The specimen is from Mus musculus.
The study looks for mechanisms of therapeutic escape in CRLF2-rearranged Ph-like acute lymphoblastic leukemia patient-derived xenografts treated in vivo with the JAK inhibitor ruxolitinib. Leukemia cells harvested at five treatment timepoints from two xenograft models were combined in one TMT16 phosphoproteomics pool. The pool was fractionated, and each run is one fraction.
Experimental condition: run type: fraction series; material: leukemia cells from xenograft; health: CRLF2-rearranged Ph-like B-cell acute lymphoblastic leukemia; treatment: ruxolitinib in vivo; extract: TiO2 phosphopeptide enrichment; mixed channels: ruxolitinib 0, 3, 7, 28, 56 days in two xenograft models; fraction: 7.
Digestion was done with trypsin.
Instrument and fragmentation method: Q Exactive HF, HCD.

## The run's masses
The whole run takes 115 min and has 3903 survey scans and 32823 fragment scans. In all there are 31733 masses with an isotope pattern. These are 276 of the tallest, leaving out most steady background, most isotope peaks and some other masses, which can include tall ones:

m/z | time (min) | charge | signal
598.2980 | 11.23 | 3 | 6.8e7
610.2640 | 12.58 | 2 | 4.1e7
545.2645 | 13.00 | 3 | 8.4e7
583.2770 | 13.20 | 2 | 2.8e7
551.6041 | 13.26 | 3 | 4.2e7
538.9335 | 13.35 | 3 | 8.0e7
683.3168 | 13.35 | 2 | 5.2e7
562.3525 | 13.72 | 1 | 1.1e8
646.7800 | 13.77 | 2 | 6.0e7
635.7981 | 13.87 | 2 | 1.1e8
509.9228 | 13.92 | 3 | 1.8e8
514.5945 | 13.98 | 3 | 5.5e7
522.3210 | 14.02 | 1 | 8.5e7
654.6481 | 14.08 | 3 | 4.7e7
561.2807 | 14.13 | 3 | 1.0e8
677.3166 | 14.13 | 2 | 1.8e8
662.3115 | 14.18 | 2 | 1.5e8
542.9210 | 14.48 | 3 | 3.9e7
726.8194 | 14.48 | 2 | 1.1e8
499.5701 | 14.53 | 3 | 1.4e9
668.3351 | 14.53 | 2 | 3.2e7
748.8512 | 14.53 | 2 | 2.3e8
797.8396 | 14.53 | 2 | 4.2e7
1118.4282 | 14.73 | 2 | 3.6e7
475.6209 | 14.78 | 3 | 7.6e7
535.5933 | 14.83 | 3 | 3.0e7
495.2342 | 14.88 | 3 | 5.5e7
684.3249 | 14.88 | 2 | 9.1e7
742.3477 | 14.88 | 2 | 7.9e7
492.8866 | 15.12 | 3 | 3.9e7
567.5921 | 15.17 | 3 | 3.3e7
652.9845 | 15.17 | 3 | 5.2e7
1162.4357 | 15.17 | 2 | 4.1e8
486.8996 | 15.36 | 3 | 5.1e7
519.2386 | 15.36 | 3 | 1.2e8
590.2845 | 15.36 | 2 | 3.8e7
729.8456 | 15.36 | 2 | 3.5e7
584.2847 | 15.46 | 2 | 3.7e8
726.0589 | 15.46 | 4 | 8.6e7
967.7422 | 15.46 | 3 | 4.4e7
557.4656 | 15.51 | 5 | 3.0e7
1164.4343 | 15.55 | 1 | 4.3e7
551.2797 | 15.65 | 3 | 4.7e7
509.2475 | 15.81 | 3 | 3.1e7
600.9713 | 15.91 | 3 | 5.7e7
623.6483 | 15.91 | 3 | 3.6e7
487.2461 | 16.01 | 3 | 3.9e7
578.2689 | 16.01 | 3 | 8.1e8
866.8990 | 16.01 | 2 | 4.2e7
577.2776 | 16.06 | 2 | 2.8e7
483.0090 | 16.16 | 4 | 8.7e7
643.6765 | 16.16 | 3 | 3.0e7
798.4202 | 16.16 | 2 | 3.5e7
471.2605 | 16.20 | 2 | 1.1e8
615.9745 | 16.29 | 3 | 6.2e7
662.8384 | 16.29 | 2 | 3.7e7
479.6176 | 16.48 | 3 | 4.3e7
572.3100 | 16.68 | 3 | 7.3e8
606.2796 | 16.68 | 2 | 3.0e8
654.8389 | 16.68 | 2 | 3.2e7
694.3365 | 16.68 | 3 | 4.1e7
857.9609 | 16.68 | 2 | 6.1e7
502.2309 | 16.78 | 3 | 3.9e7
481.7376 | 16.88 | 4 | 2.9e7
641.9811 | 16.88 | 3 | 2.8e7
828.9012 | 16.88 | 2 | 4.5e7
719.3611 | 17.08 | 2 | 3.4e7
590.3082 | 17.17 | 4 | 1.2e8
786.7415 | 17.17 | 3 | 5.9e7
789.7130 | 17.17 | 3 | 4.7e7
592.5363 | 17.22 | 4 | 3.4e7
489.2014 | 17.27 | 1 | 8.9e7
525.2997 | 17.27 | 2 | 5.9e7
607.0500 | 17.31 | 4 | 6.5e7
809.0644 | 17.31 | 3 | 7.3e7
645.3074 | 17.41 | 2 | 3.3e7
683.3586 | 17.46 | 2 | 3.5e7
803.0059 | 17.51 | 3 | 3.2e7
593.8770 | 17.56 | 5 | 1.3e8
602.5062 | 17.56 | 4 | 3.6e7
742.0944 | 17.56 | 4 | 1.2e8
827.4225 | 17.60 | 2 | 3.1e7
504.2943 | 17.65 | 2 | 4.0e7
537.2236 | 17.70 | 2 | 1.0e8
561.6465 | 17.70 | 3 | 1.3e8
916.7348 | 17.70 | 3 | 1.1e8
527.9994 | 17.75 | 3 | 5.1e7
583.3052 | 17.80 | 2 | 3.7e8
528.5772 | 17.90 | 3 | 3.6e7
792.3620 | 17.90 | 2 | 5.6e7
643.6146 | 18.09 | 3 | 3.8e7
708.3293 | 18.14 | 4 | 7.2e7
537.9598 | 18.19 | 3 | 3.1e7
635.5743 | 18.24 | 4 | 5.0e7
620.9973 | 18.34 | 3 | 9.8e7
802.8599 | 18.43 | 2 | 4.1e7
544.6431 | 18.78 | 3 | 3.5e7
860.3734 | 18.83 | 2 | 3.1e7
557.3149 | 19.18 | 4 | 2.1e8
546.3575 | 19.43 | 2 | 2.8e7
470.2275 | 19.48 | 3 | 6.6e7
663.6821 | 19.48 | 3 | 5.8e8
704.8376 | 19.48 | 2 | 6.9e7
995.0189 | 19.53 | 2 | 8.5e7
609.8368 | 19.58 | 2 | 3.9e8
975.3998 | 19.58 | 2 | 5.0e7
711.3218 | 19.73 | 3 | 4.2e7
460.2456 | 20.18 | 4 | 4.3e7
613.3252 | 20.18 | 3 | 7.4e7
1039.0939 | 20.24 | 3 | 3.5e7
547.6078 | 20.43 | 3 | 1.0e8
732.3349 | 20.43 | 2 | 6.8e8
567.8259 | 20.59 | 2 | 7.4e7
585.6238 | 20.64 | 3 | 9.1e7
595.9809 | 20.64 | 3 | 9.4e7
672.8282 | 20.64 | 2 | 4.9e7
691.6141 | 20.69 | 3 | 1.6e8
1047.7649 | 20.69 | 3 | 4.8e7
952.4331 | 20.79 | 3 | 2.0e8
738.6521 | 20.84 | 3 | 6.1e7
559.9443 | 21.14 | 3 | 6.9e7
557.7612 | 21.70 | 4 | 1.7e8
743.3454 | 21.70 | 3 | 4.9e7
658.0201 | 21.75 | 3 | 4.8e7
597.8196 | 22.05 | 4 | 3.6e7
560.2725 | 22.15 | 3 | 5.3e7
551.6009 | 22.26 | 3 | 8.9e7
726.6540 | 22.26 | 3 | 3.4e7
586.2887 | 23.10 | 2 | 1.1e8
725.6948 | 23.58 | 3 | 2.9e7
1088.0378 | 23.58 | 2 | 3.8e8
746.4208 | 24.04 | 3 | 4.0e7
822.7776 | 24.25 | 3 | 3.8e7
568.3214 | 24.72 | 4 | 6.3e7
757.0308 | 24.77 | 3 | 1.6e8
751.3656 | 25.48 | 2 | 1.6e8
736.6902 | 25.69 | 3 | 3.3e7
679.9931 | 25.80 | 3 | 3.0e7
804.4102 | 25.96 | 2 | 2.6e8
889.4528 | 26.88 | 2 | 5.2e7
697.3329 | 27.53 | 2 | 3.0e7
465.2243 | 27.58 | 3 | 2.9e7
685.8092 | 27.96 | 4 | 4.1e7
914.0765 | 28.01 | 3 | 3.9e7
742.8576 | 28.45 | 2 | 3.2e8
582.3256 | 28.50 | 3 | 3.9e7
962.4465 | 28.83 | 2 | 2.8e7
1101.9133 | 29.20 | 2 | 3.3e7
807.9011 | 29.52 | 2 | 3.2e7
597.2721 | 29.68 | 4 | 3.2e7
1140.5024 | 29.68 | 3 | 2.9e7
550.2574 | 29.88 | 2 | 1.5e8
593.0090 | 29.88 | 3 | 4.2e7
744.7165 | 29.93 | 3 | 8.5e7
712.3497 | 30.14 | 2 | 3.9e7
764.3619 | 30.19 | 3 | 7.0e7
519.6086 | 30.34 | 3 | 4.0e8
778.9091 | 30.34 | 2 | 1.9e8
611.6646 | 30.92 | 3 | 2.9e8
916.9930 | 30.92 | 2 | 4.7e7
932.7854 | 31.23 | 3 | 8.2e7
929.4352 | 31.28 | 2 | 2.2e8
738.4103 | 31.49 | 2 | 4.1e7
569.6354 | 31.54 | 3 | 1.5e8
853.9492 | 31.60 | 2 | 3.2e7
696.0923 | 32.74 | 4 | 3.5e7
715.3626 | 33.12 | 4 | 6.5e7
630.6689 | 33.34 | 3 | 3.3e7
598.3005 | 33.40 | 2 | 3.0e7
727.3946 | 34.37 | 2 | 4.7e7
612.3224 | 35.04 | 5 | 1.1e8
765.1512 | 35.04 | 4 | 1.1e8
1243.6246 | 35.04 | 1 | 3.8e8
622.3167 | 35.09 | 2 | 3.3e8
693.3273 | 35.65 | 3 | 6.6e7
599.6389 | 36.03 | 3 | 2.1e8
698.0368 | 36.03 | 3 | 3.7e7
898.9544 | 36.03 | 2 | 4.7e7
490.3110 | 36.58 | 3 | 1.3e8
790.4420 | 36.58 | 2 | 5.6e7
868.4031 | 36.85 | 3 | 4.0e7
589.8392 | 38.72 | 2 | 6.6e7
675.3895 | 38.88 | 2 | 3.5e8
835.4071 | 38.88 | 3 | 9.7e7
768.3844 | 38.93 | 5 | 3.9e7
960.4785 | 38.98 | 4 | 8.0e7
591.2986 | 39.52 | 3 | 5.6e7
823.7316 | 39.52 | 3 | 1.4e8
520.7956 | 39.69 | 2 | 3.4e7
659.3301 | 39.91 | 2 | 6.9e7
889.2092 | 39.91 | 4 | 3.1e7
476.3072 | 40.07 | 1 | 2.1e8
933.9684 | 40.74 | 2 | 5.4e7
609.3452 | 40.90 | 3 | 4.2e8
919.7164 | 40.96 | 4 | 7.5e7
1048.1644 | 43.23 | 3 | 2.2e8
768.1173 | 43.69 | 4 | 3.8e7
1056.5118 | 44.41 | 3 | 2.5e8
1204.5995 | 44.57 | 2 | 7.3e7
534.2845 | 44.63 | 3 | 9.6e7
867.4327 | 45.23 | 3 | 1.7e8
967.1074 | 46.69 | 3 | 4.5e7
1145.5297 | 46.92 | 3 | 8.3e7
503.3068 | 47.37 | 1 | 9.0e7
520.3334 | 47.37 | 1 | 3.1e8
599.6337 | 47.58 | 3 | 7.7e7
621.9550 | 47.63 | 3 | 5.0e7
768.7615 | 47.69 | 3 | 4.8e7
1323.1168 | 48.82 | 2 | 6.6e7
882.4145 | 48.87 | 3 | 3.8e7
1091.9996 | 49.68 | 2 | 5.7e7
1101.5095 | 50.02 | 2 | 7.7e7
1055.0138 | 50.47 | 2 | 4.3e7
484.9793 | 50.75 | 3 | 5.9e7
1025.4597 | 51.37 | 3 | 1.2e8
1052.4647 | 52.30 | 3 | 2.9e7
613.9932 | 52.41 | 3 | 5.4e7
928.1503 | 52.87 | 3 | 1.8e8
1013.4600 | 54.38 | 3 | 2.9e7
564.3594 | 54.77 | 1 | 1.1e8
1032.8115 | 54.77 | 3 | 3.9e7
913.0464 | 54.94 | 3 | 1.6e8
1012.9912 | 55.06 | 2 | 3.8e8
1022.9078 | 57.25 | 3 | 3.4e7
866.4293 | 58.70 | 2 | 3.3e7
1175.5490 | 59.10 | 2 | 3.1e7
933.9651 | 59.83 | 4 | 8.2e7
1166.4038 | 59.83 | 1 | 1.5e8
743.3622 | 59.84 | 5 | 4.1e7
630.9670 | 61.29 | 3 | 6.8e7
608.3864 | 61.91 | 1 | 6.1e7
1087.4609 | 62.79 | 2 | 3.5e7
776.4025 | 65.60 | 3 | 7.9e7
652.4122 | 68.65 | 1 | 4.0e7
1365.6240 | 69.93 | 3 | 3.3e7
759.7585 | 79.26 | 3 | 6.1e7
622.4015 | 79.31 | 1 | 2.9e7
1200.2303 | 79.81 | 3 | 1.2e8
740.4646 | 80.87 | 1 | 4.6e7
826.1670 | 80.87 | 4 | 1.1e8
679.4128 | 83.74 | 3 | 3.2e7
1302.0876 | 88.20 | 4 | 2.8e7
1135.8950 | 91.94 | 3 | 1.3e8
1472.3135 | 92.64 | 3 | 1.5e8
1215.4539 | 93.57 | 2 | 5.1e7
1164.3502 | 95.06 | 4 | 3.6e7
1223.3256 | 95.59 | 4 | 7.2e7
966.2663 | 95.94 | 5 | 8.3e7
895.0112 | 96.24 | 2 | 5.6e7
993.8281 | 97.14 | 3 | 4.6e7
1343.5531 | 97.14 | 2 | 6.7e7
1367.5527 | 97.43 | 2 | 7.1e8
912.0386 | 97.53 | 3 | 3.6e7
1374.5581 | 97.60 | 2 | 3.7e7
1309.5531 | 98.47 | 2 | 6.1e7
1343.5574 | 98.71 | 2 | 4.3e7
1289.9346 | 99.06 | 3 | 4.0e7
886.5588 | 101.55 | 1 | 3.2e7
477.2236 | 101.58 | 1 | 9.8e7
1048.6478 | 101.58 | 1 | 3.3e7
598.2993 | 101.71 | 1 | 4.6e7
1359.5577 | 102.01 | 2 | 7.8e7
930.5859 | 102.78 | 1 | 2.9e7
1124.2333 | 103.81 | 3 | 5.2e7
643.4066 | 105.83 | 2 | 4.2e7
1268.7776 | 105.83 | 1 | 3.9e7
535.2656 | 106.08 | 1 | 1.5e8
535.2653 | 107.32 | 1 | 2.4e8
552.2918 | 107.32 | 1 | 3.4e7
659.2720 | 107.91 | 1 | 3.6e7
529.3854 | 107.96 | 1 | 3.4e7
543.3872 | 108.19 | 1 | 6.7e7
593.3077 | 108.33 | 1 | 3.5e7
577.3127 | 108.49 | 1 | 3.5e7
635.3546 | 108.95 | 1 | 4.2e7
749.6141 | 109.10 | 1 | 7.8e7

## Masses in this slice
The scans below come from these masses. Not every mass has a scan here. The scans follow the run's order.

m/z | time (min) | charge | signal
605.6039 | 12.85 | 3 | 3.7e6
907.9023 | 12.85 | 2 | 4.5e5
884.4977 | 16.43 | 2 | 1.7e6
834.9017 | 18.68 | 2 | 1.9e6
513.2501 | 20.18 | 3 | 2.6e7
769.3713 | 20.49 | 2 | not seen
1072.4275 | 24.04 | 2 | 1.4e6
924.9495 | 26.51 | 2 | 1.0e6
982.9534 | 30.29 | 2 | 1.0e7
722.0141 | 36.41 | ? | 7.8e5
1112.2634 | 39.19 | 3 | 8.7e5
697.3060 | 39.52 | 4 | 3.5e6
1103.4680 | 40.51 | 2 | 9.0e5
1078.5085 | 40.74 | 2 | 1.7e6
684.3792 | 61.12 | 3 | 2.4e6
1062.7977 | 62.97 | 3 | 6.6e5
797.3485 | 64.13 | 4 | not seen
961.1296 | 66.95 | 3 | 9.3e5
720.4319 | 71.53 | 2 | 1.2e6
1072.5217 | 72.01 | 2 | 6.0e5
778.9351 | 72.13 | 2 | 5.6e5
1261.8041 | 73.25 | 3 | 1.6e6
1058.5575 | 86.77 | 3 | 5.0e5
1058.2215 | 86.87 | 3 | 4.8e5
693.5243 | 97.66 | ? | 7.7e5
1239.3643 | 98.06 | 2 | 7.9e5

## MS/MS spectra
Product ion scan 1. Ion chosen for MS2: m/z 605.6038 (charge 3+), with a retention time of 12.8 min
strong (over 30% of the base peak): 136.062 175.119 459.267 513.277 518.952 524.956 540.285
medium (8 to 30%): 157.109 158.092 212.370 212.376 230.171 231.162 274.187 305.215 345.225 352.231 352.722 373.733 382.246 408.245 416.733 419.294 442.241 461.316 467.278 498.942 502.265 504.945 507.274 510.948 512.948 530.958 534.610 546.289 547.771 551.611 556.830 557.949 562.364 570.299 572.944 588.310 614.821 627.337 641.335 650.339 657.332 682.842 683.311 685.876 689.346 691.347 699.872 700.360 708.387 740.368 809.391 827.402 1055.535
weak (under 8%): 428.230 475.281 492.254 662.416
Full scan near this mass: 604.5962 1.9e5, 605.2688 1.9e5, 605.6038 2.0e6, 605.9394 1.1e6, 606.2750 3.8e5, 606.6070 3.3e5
Possible sequences: {"(tmtpro)-RERS(ph)M(ox)S(ph)ENAVR": "99%"}
Ions assigned:
175.119,y1
274.187,y2
345.225,y3
459.267,y4
588.310,y5
461.316,b1
231.162,b1++
373.733,b3++
157.109,y1-H2O
158.092,y1-NH3
442.241,y4-NH3
570.299,y5-H2O
657.332,y6-H3PO4
408.245,b4-H3PO4++
562.364,a2
572.944,prec-H3PO4+++
305.215,intact tag

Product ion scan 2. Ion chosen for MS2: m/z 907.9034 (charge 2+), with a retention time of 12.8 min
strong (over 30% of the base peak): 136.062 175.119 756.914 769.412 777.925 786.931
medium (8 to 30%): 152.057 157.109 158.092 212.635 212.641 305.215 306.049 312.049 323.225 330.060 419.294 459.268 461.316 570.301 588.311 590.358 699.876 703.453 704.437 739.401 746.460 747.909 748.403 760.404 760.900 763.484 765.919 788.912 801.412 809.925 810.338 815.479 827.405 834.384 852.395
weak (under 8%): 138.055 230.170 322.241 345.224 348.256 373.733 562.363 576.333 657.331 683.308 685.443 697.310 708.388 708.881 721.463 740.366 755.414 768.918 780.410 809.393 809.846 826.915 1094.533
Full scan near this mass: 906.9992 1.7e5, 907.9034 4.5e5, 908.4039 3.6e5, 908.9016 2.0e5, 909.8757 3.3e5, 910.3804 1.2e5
The same neutral mass as scan 1, in a different charge state and at about the same time. The peaks in common include scan 1's b1, y1, y3, y4 and y5.
Possible sequences: {"(tmtpro)-RERS(ph)M(ox)S(ph)ENAVR": "99%"}
Ions assigned:
175.119,y1
345.224,y3
459.268,y4
588.311,y5
461.316,b1
590.358,b2
746.460,b3
157.109,y1-H2O
158.092,y1-NH3
570.301,y5-H2O
657.331,y6-H3PO4
815.479,b4-H3PO4
562.363,a2
305.215,intact tag

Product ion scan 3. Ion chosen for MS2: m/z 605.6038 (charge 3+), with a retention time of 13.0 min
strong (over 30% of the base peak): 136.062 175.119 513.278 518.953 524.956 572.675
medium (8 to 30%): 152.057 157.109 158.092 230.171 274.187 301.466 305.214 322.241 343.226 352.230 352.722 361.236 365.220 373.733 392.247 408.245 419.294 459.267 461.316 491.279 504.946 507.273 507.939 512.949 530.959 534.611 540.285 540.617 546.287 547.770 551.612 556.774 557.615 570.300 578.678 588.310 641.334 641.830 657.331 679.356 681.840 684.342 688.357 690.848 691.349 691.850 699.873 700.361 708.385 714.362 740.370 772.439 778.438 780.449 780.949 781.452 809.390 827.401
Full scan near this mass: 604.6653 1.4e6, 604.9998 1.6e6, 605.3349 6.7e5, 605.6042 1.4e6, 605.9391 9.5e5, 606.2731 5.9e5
Same precursor as scan 1 and at about the same time. The peaks in common include scan 1's b1, b3++, y1, y2, y4 and y5.
Possible sequences: {"(tmtpro)-RERS(ph)M(ox)S(ph)ENAVR": "99%"}
Ions assigned:
175.119,y1
274.187,y2
459.267,y4
588.310,y5
461.316,b1
373.733,b3++
157.109,y1-H2O
158.092,y1-NH3
570.300,y5-H2O
657.331,y6-H3PO4
365.220,b3-NH3++
408.245,b4-H3PO4++
305.214,intact tag

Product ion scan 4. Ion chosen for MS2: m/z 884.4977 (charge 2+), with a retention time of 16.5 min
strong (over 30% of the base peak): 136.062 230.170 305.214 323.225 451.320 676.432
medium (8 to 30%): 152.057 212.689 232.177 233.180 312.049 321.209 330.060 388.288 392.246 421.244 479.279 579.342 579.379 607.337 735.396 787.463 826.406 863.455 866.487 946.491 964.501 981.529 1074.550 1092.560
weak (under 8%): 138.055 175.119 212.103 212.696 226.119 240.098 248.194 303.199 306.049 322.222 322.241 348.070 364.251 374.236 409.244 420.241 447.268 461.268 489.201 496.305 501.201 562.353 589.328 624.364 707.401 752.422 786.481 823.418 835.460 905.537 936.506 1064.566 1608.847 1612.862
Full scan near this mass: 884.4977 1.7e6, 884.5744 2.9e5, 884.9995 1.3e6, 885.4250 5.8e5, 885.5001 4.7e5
Possible sequences: {"(tmtpro)-SSQQQTQPQK(tmtpro)": "99%"}
Ions assigned:
451.320,y1
579.379,y2
676.432,y3
905.537,y5
392.246,b1
479.279,b2
607.337,b3
735.396,b4
863.455,b5
964.501,b6
1092.560,b7
562.353,y2-NH3
786.481,y4-H2O
787.463,y4-NH3
461.268,b2-H2O
589.328,b3-H2O
946.491,b6-H2O
1074.550,b7-H2O
364.251,a1
579.342,a3
707.401,a4
835.460,a5
936.506,a6
1064.566,a7
226.119,int. QP
305.214,intact tag

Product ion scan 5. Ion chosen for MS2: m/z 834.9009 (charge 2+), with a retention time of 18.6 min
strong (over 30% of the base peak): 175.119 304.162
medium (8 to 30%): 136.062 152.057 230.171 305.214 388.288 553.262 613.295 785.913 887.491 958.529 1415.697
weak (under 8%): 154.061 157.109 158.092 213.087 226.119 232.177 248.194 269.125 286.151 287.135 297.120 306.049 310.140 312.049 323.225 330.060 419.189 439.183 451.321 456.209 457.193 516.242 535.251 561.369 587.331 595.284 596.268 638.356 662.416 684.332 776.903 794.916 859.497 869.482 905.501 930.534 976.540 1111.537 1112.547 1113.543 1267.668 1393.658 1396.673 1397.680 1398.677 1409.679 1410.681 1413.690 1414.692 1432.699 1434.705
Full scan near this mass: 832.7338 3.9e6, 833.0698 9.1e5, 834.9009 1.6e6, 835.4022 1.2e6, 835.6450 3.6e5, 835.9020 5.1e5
Possible sequences: {"(ac)-ANS(ph)TGK(tmtpro)APPDER": "60%", "(ac)-ANST(ph)GK(tmtpro)APPDER": "35%"}
Ions assigned, assuming the first:
175.119,y1
304.162,y2
419.189,y3
516.242,y4
613.295,y5
684.332,y6
587.331,y8++
157.109,y1-H2O
158.092,y1-NH3
286.151,y2-H2O
287.135,y2-NH3
595.284,y5-H2O
596.268,y5-NH3
297.120,b3-H3PO4
887.491,b6-H3PO4
958.529,b7-H3PO4
1267.668,b10-H3PO4
785.913,prec-H3PO4++
213.087,int. PD
310.140,int. PPD
439.183,int. PPDE
561.369,int. GK(tmtpro)A
662.416,int. TGK(tmtpro)A
305.214,intact tag

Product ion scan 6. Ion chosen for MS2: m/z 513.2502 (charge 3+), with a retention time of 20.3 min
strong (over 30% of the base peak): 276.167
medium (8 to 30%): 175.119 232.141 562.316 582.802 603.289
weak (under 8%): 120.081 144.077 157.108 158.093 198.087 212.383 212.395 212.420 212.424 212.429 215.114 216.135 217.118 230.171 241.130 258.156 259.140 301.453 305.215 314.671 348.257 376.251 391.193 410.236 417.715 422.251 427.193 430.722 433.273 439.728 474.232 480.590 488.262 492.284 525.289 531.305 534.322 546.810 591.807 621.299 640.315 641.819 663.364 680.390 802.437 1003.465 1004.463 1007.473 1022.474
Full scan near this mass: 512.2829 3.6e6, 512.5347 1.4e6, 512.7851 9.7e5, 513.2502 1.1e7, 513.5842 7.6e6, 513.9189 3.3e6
Possible sequences: {"(tmtpro)-AGETRFT(ph)DTR": "99%"}
Ions assigned:
175.119,y1
276.167,y2
391.193,y3
376.251,b1
433.273,b2
562.316,b3
663.364,b4
410.236,b5++
157.108,y1-H2O
158.093,y1-NH3
258.156,y2-H2O
259.140,y2-NH3
474.232,y4-H3PO4
621.299,y5-H3PO4
439.728,y7-H3PO4++
802.437,b5-NH3
525.289,b7-H3PO4++
582.802,b8-H3PO4++
348.257,a1
534.322,a3
480.590,prec-H3PO4+++
120.081,F immonium
305.215,intact tag

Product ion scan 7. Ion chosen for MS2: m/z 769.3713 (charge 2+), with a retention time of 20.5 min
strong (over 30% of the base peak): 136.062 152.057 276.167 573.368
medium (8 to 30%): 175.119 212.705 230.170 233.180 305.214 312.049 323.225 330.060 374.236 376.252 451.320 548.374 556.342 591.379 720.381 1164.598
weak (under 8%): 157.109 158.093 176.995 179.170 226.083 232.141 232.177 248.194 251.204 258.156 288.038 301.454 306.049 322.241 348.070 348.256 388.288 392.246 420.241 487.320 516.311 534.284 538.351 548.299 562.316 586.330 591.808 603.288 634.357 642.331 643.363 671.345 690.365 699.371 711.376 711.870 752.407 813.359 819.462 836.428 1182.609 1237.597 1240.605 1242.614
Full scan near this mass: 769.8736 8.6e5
The same neutral mass as scan 6, at another charge and at about the same time. A modification may sit on another residue here, which would move the fragments between the two sites. The peaks in common include scan 6's b1, b3 and y1.
Possible sequences: {"(tmtpro)-AGETRFTDT(ph)R": "60%", "(tmtpro)-AGETRFT(ph)DTR": "35%"}
Ions assigned, assuming the first:
175.119,y1
376.252,b1
562.316,b3
819.462,b5
1182.609,b8
591.808,b8++
157.109,y1-H2O
158.093,y1-NH3
258.156,y2-H3PO4
1164.598,b8-H2O
348.256,a1
720.381,prec-H3PO4++
305.214,intact tag

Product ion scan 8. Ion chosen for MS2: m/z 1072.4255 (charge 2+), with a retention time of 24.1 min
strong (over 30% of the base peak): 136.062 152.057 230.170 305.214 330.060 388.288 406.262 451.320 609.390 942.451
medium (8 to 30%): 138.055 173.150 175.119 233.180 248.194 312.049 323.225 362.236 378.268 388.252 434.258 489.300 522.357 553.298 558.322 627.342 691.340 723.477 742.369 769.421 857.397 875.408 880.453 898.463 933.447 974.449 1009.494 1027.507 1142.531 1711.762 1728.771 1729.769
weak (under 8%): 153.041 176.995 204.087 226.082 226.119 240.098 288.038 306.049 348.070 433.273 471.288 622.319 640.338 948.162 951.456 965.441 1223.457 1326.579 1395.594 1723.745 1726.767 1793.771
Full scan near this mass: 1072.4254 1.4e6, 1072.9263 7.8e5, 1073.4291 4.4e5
Possible sequences: {"(tmtpro)-TM(ox)S(ph)S(ph)DDEEC(cam)SAK(tmtpro)": "99%"}
Ions assigned:
451.320,y1
522.357,y2
609.390,y3
769.421,y4
898.463,y5
1027.507,y6
1142.531,y7
406.262,b1
553.298,b2
880.453,y5-H2O
1009.494,y6-H2O
1326.579,y9-H3PO4
489.300,b2-CH4SO
622.319,b3-H3PO4
378.268,a1
305.214,intact tag

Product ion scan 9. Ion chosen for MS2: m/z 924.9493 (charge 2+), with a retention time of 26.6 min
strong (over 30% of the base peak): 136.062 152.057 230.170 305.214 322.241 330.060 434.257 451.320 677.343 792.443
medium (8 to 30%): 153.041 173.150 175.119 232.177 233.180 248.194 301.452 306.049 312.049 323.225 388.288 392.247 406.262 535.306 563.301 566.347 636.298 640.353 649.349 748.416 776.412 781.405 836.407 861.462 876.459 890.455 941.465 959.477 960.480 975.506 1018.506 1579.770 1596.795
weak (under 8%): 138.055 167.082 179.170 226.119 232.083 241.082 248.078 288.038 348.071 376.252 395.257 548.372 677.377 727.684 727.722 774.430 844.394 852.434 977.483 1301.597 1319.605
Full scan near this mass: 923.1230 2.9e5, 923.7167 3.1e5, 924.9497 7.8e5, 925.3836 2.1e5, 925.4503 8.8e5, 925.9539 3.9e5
Possible sequences: {"(tmtpro)-EENVNS(ph)PEDK(tmtpro)": "99%"}
Ions assigned:
451.320,y1
566.347,y2
792.443,y4
434.257,b1
563.301,b2
677.343,b3
776.412,b4
890.455,b5
677.377,y3-H2O
774.430,y4-H2O
861.462,y5-H3PO4
975.506,y6-H3PO4
959.477,b6-H3PO4
406.262,a1
535.306,a2
649.349,a3
748.416,a4
305.214,intact tag

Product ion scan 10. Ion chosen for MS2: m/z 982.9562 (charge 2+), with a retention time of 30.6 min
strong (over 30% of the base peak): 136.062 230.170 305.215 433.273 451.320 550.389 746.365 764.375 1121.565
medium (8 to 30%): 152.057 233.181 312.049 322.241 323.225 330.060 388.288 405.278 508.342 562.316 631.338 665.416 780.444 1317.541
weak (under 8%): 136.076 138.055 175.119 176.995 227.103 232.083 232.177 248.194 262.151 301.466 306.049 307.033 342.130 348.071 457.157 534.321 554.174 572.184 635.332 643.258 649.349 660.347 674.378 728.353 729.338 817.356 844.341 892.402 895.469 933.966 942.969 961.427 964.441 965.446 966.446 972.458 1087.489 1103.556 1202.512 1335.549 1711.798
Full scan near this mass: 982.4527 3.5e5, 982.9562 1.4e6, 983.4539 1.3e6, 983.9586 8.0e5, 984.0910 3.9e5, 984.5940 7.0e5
Possible sequences: {"(tmtpro)-QES(ph)DPEDDDVK(tmtpro)": "99%"}
Ions assigned:
451.320,y1
550.389,y2
665.416,y3
780.444,y4
895.469,y5
1121.565,y7
433.273,b1
562.316,b2
844.341,b4
1103.556,y7-H2O
631.338,b3-H3PO4
746.365,b4-H3PO4
972.458,b6-H3PO4
1087.489,b7-H3PO4
1202.512,b8-H3PO4
1317.541,b9-H3PO4
405.278,a1
534.321,a2
933.966,prec-H3PO4++
227.103,int. PE
342.130,int. DPE
457.157,int. DPED
572.184,int. PEDDD
305.215,intact tag

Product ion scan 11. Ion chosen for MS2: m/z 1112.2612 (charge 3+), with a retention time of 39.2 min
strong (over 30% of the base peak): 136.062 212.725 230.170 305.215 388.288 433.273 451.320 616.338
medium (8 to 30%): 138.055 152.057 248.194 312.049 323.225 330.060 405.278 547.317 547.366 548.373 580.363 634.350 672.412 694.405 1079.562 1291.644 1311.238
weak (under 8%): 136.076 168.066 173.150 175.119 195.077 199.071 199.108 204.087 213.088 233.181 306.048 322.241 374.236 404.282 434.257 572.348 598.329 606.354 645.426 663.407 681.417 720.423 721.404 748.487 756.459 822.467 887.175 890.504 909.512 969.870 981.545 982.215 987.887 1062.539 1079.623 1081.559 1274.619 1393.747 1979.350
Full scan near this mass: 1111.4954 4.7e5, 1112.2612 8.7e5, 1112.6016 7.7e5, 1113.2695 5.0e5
Possible sequences: {"(tmtpro)-QNS(ph)PPVGDK(tmtpro)K(tmtpro)PDQEQNEK(tmtpro)": "99%"}
Ions assigned:
451.320,y1
580.363,y2
694.405,y3
822.467,y4
1079.562,y6
1291.644,y8
1311.238,y15++
433.273,b1
547.317,b2
1062.539,y6-NH3
1274.619,y8-NH3
616.338,b3-H3PO4
909.512,b6-H3PO4
1081.559,b8-H3PO4
1393.747,b17-H3PO4++
405.278,a1
305.215,intact tag

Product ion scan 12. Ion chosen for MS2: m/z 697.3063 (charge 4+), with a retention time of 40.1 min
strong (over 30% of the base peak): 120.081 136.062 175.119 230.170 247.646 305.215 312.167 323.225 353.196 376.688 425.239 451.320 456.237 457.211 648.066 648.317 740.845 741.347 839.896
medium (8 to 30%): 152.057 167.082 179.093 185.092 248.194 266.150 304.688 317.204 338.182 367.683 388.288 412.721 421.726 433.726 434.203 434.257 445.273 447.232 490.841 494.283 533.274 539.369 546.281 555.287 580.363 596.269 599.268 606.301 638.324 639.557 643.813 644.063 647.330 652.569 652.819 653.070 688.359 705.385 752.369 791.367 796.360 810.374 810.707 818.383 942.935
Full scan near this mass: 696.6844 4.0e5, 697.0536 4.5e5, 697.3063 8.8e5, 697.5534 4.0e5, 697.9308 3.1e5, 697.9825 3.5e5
Possible sequences: {"(tmtpro)-ERDHS(ph)PTPSVFNS(ph)DEERYR via the M+1 peak": "85%", "(tmtpro)-ERDHS(ph)PTPS(ph)VFNSDEERYR via the M+1 peak": "10%"}
Ions assigned, assuming the first:
175.119,y1
338.182,y2
494.283,y3
247.646,y3++
312.167,y4++
752.369,y5
376.688,y5++
434.203,y6++
434.257,b1
705.385,b3
353.196,b3++
421.726,b4++
606.301,y4-NH3
367.683,y5-H2O++
599.268,y9-H3PO4++
740.845,y12-H3PO4++
791.367,y13-H3PO4++
839.896,y14-H3PO4++
688.359,b3-NH3
412.721,b4-H2O++
456.237,b5-H3PO4++
555.287,b7-H3PO4++
647.330,b9-H3PO4++
810.374,b11-H2O++
167.082,int. PS-H2O
185.092,int. PS
120.081,F immonium
305.215,intact tag
741.347,y12-H3PO4++ isotope

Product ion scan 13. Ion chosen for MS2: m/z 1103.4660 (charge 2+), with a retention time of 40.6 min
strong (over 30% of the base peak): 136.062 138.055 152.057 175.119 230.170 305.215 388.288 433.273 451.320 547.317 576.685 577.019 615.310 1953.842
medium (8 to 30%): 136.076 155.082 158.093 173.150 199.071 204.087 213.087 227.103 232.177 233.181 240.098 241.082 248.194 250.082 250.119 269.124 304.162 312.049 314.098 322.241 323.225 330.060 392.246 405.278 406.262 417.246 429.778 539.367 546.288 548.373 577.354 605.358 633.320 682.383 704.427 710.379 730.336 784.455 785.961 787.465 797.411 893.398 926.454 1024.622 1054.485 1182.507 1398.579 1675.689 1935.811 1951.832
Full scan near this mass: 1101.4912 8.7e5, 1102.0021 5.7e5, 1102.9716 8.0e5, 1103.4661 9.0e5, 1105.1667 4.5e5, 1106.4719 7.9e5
Possible sequences: {"(tmtpro)-QNYSESSNYDS(ph)ELER via the M+1 peak": "85%", "other": "15%"}
Ions assigned:
175.119,y1
304.162,y2
417.246,y3
546.288,y4
433.273,b1
547.317,b2
710.379,b3
797.411,b4
926.454,b5
158.093,y1-NH3
615.310,y5-H3PO4
730.336,y6-H3PO4
893.398,y7-H3PO4
405.278,a1
682.383,a3
136.076,Y immonium
305.215,intact tag

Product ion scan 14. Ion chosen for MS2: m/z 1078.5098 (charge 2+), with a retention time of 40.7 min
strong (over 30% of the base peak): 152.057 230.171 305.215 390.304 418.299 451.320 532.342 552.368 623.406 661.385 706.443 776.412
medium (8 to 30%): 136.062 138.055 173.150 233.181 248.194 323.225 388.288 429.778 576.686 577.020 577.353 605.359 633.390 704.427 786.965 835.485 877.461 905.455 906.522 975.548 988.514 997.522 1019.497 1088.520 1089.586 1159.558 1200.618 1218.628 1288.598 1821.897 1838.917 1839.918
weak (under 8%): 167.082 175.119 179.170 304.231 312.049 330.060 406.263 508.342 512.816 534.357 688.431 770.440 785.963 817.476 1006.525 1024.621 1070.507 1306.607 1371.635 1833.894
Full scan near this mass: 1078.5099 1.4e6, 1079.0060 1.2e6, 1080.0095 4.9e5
Possible sequences: {"(tmtpro)-LNEDENS(ph)AEM(ox)ATK(tmtpro)": "99%"}
Ions assigned:
451.320,y1
552.368,y2
623.406,y3
770.440,y4
418.299,b1
532.342,b2
661.385,b3
776.412,b4
905.455,b5
1019.497,b6
534.357,y2-H2O
706.443,y4-CH4SO
835.485,y5-CH4SO
906.522,y6-CH4SO
1088.520,b7-H3PO4
1159.558,b8-H3PO4
1288.598,b9-H3PO4
390.304,a1
633.390,a3
877.461,a5
305.215,intact tag

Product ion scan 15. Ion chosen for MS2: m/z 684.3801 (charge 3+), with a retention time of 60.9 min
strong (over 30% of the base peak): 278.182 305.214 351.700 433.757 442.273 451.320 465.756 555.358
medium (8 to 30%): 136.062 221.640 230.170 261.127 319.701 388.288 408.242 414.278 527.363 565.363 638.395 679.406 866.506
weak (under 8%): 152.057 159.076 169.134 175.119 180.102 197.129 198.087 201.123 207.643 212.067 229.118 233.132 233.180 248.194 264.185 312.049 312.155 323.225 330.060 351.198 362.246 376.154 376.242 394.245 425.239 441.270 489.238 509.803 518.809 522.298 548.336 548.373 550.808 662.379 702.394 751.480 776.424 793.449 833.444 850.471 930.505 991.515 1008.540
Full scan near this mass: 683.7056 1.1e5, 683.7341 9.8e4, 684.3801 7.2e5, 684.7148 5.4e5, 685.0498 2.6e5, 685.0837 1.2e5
Possible sequences: {"(tmtpro)-HIM(ox)IDLGTGNNNK(tmtpro)": "99%"}
Ions assigned:
451.320,y1
565.363,y2
679.406,y3
793.449,y4
850.471,y5
1008.540,y7
442.273,b1
221.640,b1++
555.358,b2
278.182,b2++
702.394,b3
351.700,b3++
408.242,b4++
930.505,b5
465.756,b5++
522.298,b6++
550.808,b7++
548.336,y2-NH3
662.379,y3-NH3
776.424,y4-NH3
833.444,y5-NH3
991.515,y7-NH3
638.395,b3-CH4SO
751.480,b4-CH4SO
866.506,b5-CH4SO
414.278,a1
527.363,a2
159.076,int. GT
201.123,int. ID-CO
229.118,int. ID
233.132,int. IM(ox)-CO
261.127,int. IM(ox)
376.154,int. M(ox)ID
489.238,int. IM(ox)ID
305.214,intact tag

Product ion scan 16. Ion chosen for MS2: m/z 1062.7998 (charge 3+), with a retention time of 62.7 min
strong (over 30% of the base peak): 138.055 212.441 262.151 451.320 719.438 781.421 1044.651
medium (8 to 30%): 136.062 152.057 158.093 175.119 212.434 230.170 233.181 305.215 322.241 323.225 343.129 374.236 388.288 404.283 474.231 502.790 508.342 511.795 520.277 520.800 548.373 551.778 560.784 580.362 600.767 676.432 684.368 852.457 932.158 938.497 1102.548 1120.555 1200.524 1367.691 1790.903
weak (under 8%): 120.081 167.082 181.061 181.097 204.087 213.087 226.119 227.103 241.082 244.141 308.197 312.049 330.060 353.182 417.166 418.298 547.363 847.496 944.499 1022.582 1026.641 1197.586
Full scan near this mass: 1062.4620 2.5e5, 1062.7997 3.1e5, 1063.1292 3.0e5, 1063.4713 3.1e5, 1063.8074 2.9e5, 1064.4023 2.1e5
Possible sequences: {"(tmtpro)-S(ph)RS(ph)RS(ph)PT(ph)PPSAAGLGSNSAPPIPDSR": "70%", "(tmtpro)-S(ph)RSRS(ph)PT(ph)PPS(ph)AAGLGSNSAPPIPDSR": "5%", "(tmtpro)-S(ph)RS(ph)RS(ph)PTPPS(ph)AAGLGSNSAPPIPDSR": "5%", "other": "20%"}
Ions assigned, assuming the first:
175.119,y1
262.151,y2
474.231,y4
684.368,y6
781.421,y7
852.457,y8
1197.586,y12
1367.691,y14
1790.903,y19
158.093,y1-NH3
244.141,y2-H2O
308.197,int. PPI
353.182,int. PPSA
520.277,int. PPIPD
305.215,intact tag

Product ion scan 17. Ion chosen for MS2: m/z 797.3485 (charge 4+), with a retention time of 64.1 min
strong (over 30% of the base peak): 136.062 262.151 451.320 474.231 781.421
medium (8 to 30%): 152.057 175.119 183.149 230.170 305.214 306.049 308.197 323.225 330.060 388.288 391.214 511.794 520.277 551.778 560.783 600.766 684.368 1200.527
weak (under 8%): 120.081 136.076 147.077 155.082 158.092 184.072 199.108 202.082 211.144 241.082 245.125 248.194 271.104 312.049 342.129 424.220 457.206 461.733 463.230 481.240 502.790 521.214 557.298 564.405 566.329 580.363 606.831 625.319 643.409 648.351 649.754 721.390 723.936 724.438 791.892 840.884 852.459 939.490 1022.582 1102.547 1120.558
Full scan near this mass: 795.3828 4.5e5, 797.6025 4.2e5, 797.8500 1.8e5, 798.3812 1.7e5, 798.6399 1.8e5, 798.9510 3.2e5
Possible sequences: {"(tmtpro)-S(ph)RS(ph)RS(ph)PT(ph)PPSAAGLGSNSAPPIPDSR": "50%", "(tmtpro)-S(ph)RSRS(ph)PT(ph)PPS(ph)AAGLGSNSAPPIPDSR": "5%", "(tmtpro)-SRS(ph)RS(ph)PT(ph)PPS(ph)AAGLGSNSAPPIPDSR": "5%", "other": "40%"}
Ions assigned, assuming the first:
175.119,y1
262.151,y2
474.231,y4
684.368,y6
781.421,y7
391.214,y7++
852.459,y8
939.490,y9
158.092,y1-NH3
245.125,y2-NH3
457.206,y4-NH3
461.733,y9-NH3++
649.754,b7-H3PO4++
308.197,int. PPI
424.220,int. PPSAA
481.240,int. PPSAAG
520.277,int. PPIPD
305.214,intact tag

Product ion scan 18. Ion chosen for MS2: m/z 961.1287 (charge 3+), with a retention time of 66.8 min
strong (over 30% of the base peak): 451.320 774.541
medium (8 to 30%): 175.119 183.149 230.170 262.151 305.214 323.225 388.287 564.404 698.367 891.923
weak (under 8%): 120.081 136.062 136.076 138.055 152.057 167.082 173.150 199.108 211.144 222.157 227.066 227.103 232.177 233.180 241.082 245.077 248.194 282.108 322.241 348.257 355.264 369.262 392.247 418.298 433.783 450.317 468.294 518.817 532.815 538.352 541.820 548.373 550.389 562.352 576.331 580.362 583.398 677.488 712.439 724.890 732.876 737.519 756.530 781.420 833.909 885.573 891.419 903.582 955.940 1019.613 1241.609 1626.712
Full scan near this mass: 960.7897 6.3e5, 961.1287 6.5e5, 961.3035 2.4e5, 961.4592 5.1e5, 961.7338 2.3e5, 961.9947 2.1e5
Possible sequences: {"(tmtpro)-K(tmtpro)ES(ph)ESEDSS(ph)DDEPLIK(tmtpro) via the M+1 peak": "45%", "(tmtpro)-K(tmtpro)ES(ph)ESEDS(ph)SDDEPLIK(tmtpro) via the M+1 peak": "45%"}
Ions assigned, assuming the first:
451.320,y1
564.404,y2
677.488,y3
774.541,y4
903.582,y5
737.519,b1
369.262,b1++
433.783,b2++
756.530,y4-H2O
885.573,y5-H2O
468.294,b3-H3PO4++
532.815,b4-H3PO4++
576.331,b5-H3PO4++
698.367,b7-H3PO4++
183.149,int. PL-CO
199.108,int. EP-CO
211.144,int. PL
227.066,int. ED-H2O
227.103,int. EP
245.077,int. ED
305.214,intact tag

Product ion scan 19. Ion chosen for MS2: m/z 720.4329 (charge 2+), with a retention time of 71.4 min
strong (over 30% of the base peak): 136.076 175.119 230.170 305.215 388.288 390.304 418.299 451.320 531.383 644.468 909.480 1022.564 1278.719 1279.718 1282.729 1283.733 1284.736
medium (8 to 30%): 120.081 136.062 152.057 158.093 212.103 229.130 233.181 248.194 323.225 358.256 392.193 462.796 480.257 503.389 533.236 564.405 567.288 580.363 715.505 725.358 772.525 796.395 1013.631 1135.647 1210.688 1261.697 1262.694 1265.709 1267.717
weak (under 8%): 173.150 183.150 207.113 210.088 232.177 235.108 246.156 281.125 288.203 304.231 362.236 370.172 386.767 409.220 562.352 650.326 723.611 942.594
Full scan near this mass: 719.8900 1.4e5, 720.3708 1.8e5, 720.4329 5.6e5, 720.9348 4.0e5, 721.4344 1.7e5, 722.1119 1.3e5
Possible sequences: {"(tmtpro)-LIIAGTSAYAR": "99%"}
Ions assigned:
175.119,y1
246.156,y2
409.220,y3
480.257,y4
567.288,y5
725.358,y7
796.395,y8
909.480,y9
1022.564,y10
418.299,b1
531.383,b2
644.468,b3
715.505,b4
772.525,b5
158.093,y1-NH3
229.130,y2-NH3
392.193,y3-NH3
650.326,y6-H2O
942.594,b7-H2O
1013.631,b8-H2O
390.304,a1
503.389,a2
207.113,int. AY-CO
235.108,int. AY
136.076,Y immonium
305.215,intact tag

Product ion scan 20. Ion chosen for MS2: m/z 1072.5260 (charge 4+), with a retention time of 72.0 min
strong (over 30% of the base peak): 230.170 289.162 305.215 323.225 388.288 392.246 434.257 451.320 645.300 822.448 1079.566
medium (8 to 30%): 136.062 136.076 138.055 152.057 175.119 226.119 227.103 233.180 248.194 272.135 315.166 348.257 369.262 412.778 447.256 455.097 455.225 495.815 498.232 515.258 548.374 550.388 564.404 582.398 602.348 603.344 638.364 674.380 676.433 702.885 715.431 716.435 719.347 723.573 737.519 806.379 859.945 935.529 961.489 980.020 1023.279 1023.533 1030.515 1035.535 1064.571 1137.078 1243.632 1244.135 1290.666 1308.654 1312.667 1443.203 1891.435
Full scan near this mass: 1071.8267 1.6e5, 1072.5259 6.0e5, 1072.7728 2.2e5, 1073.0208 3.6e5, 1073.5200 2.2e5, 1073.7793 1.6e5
Possible sequences: {"(tmtpro)-K(tmtpro)SPS(ph)S(ph)ESEAENVDAQPQSTVRPEEIPPIPENR via the M+1 peak": "30%", "(tmtpro)-K(tmtpro)SPS(ph)SES(ph)EAENVDAQPQSTVRPEEIPPIPENR via the M+1 peak": "25%", "(tmtpro)-K(tmtpro)S(ph)PSS(ph)ESEAENVDAQPQSTVRPEEIPPIPENR via the M+1 peak": "15%", "(tmtpro)-K(tmtpro)S(ph)PSSES(ph)EAENVDAQPQSTVRPEEIPPIPENR via the M+1 peak": "10%", "other": "20%"}
Ions assigned, assuming the first:
175.119,y1
289.162,y2
515.258,y4
822.448,y7
935.529,y8
1064.571,y9
1290.666,y11
980.020,y17++
1079.566,y19++
1137.078,y20++
1243.632,y22++
737.519,b1
369.262,b1++
412.778,b2++
272.135,y2-NH3
498.232,y4-NH3
1035.535,y18-NH3++
1443.203,y26-NH3++
495.815,b4-H3PO4++
305.215,intact tag
1244.135,y22++ isotope

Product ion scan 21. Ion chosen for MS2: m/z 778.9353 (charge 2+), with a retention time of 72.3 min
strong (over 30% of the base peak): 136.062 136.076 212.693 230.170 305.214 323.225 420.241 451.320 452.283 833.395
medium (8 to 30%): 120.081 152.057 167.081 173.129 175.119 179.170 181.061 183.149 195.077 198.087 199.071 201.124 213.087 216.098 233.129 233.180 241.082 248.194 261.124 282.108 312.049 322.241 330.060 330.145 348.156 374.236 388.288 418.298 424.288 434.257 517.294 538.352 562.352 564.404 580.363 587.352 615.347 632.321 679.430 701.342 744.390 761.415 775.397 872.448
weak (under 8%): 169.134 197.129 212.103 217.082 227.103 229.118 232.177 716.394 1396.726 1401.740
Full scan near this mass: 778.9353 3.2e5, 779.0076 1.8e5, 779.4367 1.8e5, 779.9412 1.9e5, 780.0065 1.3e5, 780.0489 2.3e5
Possible sequences: {"(tmtpro)-FYEQFSK(tmtpro)": "99%"}
Ions assigned:
451.320,y1
538.352,y2
452.283,b1
615.347,b2
744.390,b3
872.448,b4
424.288,a1
587.352,a2
716.394,a3
120.081,F immonium
136.076,Y immonium
305.214,intact tag

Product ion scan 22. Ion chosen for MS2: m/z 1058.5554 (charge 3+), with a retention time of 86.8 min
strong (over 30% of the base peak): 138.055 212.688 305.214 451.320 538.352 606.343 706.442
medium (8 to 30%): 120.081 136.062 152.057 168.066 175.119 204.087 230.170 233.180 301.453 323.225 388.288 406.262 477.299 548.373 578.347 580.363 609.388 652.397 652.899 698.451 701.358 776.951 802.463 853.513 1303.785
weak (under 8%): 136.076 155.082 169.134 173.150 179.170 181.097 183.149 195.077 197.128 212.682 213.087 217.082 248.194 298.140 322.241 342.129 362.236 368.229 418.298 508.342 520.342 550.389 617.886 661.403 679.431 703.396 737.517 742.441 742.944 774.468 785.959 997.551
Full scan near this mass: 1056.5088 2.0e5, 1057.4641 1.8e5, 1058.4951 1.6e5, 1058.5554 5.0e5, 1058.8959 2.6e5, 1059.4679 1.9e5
Possible sequences: {"(tmtpro)-TAEPVK(tmtpro)S(ph)PTS(ph)PTQNLFPASK(tmtpro) via the M+1 peak": "65%", "(tmtpro)-TAEPVK(tmtpro)S(ph)PTSPT(ph)QNLFPASK(tmtpro) via the M+1 peak": "10%", "(tmtpro)-TAEPVK(tmtpro)S(ph)PT(ph)SPTQNLFPASK(tmtpro) via the M+1 peak": "10%", "(tmtpro)-TAEPVK(tmtpro)SPT(ph)S(ph)PTQNLFPASK(tmtpro) via the M+1 peak": "5%"}
Ions assigned, assuming the first:
451.320,y1
538.352,y2
609.388,y3
706.442,y4
853.513,y5
406.262,b1
477.299,b2
606.343,b3
703.396,b4
802.463,b5
617.886,b6++
520.342,y2-H2O
1303.785,b7-H3PO4
652.397,b7-H3PO4++
578.347,a3
774.468,a5
169.134,int. PV-CO
197.128,int. PV
298.140,int. AEP
701.358,int. PTQNLF
120.081,F immonium
305.214,intact tag
652.899,b7-H3PO4++ isotope

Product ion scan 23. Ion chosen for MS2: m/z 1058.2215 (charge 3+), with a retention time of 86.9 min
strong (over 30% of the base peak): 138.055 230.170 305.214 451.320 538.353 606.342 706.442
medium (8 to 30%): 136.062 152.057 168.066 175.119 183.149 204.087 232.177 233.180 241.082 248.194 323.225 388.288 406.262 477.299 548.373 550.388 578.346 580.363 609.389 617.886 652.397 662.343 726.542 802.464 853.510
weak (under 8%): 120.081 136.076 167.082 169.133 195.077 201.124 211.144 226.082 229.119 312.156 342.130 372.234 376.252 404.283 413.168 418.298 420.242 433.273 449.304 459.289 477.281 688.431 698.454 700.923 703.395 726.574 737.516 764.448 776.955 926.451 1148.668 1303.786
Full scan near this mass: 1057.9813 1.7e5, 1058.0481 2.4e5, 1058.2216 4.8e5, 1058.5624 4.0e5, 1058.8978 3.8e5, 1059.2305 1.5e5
Possible sequences: {"(tmtpro)-TAEPVK(tmtpro)S(ph)PTS(ph)PTQNLFPASK(tmtpro)": "75%", "(tmtpro)-TAEPVK(tmtpro)S(ph)PTSPT(ph)QNLFPASK(tmtpro)": "15%", "(tmtpro)-TAEPVK(tmtpro)S(ph)PT(ph)SPTQNLFPASK(tmtpro)": "10%"}
Ions assigned, assuming the first:
451.320,y1
538.353,y2
609.389,y3
706.442,y4
853.510,y5
406.262,b1
477.299,b2
606.342,b3
703.395,b4
802.464,b5
617.886,b6++
688.431,y4-H2O
459.289,b2-H2O
1303.786,b7-H3PO4
652.397,b7-H3PO4++
700.923,b8-H3PO4++
449.304,a2
578.346,a3
120.081,F immonium
305.214,intact tag

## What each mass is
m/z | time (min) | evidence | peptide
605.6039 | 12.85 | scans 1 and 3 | (tmtpro)-RERS(ph)M(ox)S(ph)ENAVR
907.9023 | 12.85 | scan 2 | (tmtpro)-RERS(ph)M(ox)S(ph)ENAVR
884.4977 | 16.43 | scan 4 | (tmtpro)-SSQQQTQPQK(tmtpro)
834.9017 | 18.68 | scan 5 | (ac)-ANS(ph)TGK(tmtpro)APPDER (site uncertain)
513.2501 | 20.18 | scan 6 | (tmtpro)-AGETRFT(ph)DTR
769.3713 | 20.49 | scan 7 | (tmtpro)-AGETRFTDT(ph)R (site uncertain)
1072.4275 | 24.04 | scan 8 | (tmtpro)-TM(ox)S(ph)S(ph)DDEEC(cam)SAK(tmtpro)
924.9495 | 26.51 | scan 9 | (tmtpro)-EENVNS(ph)PEDK(tmtpro)
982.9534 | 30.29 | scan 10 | (tmtpro)-QES(ph)DPEDDDVK(tmtpro)
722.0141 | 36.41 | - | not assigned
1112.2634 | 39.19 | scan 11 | (tmtpro)-QNS(ph)PPVGDK(tmtpro)K(tmtpro)PDQEQNEK(tmtpro)
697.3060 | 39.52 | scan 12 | (tmtpro)-ERDHS(ph)PTPSVFNS(ph)DEERYR via the M+1 peak (site uncertain)
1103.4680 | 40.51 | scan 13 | (tmtpro)-QNYSESSNYDS(ph)ELER via the M+1 peak
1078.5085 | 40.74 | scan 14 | (tmtpro)-LNEDENS(ph)AEM(ox)ATK(tmtpro)
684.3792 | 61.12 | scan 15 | (tmtpro)-HIM(ox)IDLGTGNNNK(tmtpro)
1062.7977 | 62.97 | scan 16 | (tmtpro)-S(ph)RS(ph)RS(ph)PT(ph)PPSAAGLGSNSAPPIPDSR (site uncertain)
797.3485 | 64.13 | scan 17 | (tmtpro)-S(ph)RS(ph)RS(ph)PT(ph)PPSAAGLGSNSAPPIPDSR (uncertain)
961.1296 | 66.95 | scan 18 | (tmtpro)-K(tmtpro)ES(ph)ESEDSS(ph)DDEPLIK(tmtpro) via the M+1 peak (site uncertain)
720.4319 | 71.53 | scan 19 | (tmtpro)-LIIAGTSAYAR
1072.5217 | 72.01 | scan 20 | (tmtpro)-K(tmtpro)SPS(ph)S(ph)ESEAENVDAQPQSTVRPEEIPPIPENR via the M+1 peak (only a guess)
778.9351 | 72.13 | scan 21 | (tmtpro)-FYEQFSK(tmtpro)
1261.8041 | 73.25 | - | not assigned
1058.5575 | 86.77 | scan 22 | (tmtpro)-TAEPVK(tmtpro)S(ph)PTS(ph)PTQNLFPASK(tmtpro) via the M+1 peak (site uncertain)
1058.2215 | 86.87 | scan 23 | (tmtpro)-TAEPVK(tmtpro)S(ph)PTS(ph)PTQNLFPASK(tmtpro) (site uncertain)
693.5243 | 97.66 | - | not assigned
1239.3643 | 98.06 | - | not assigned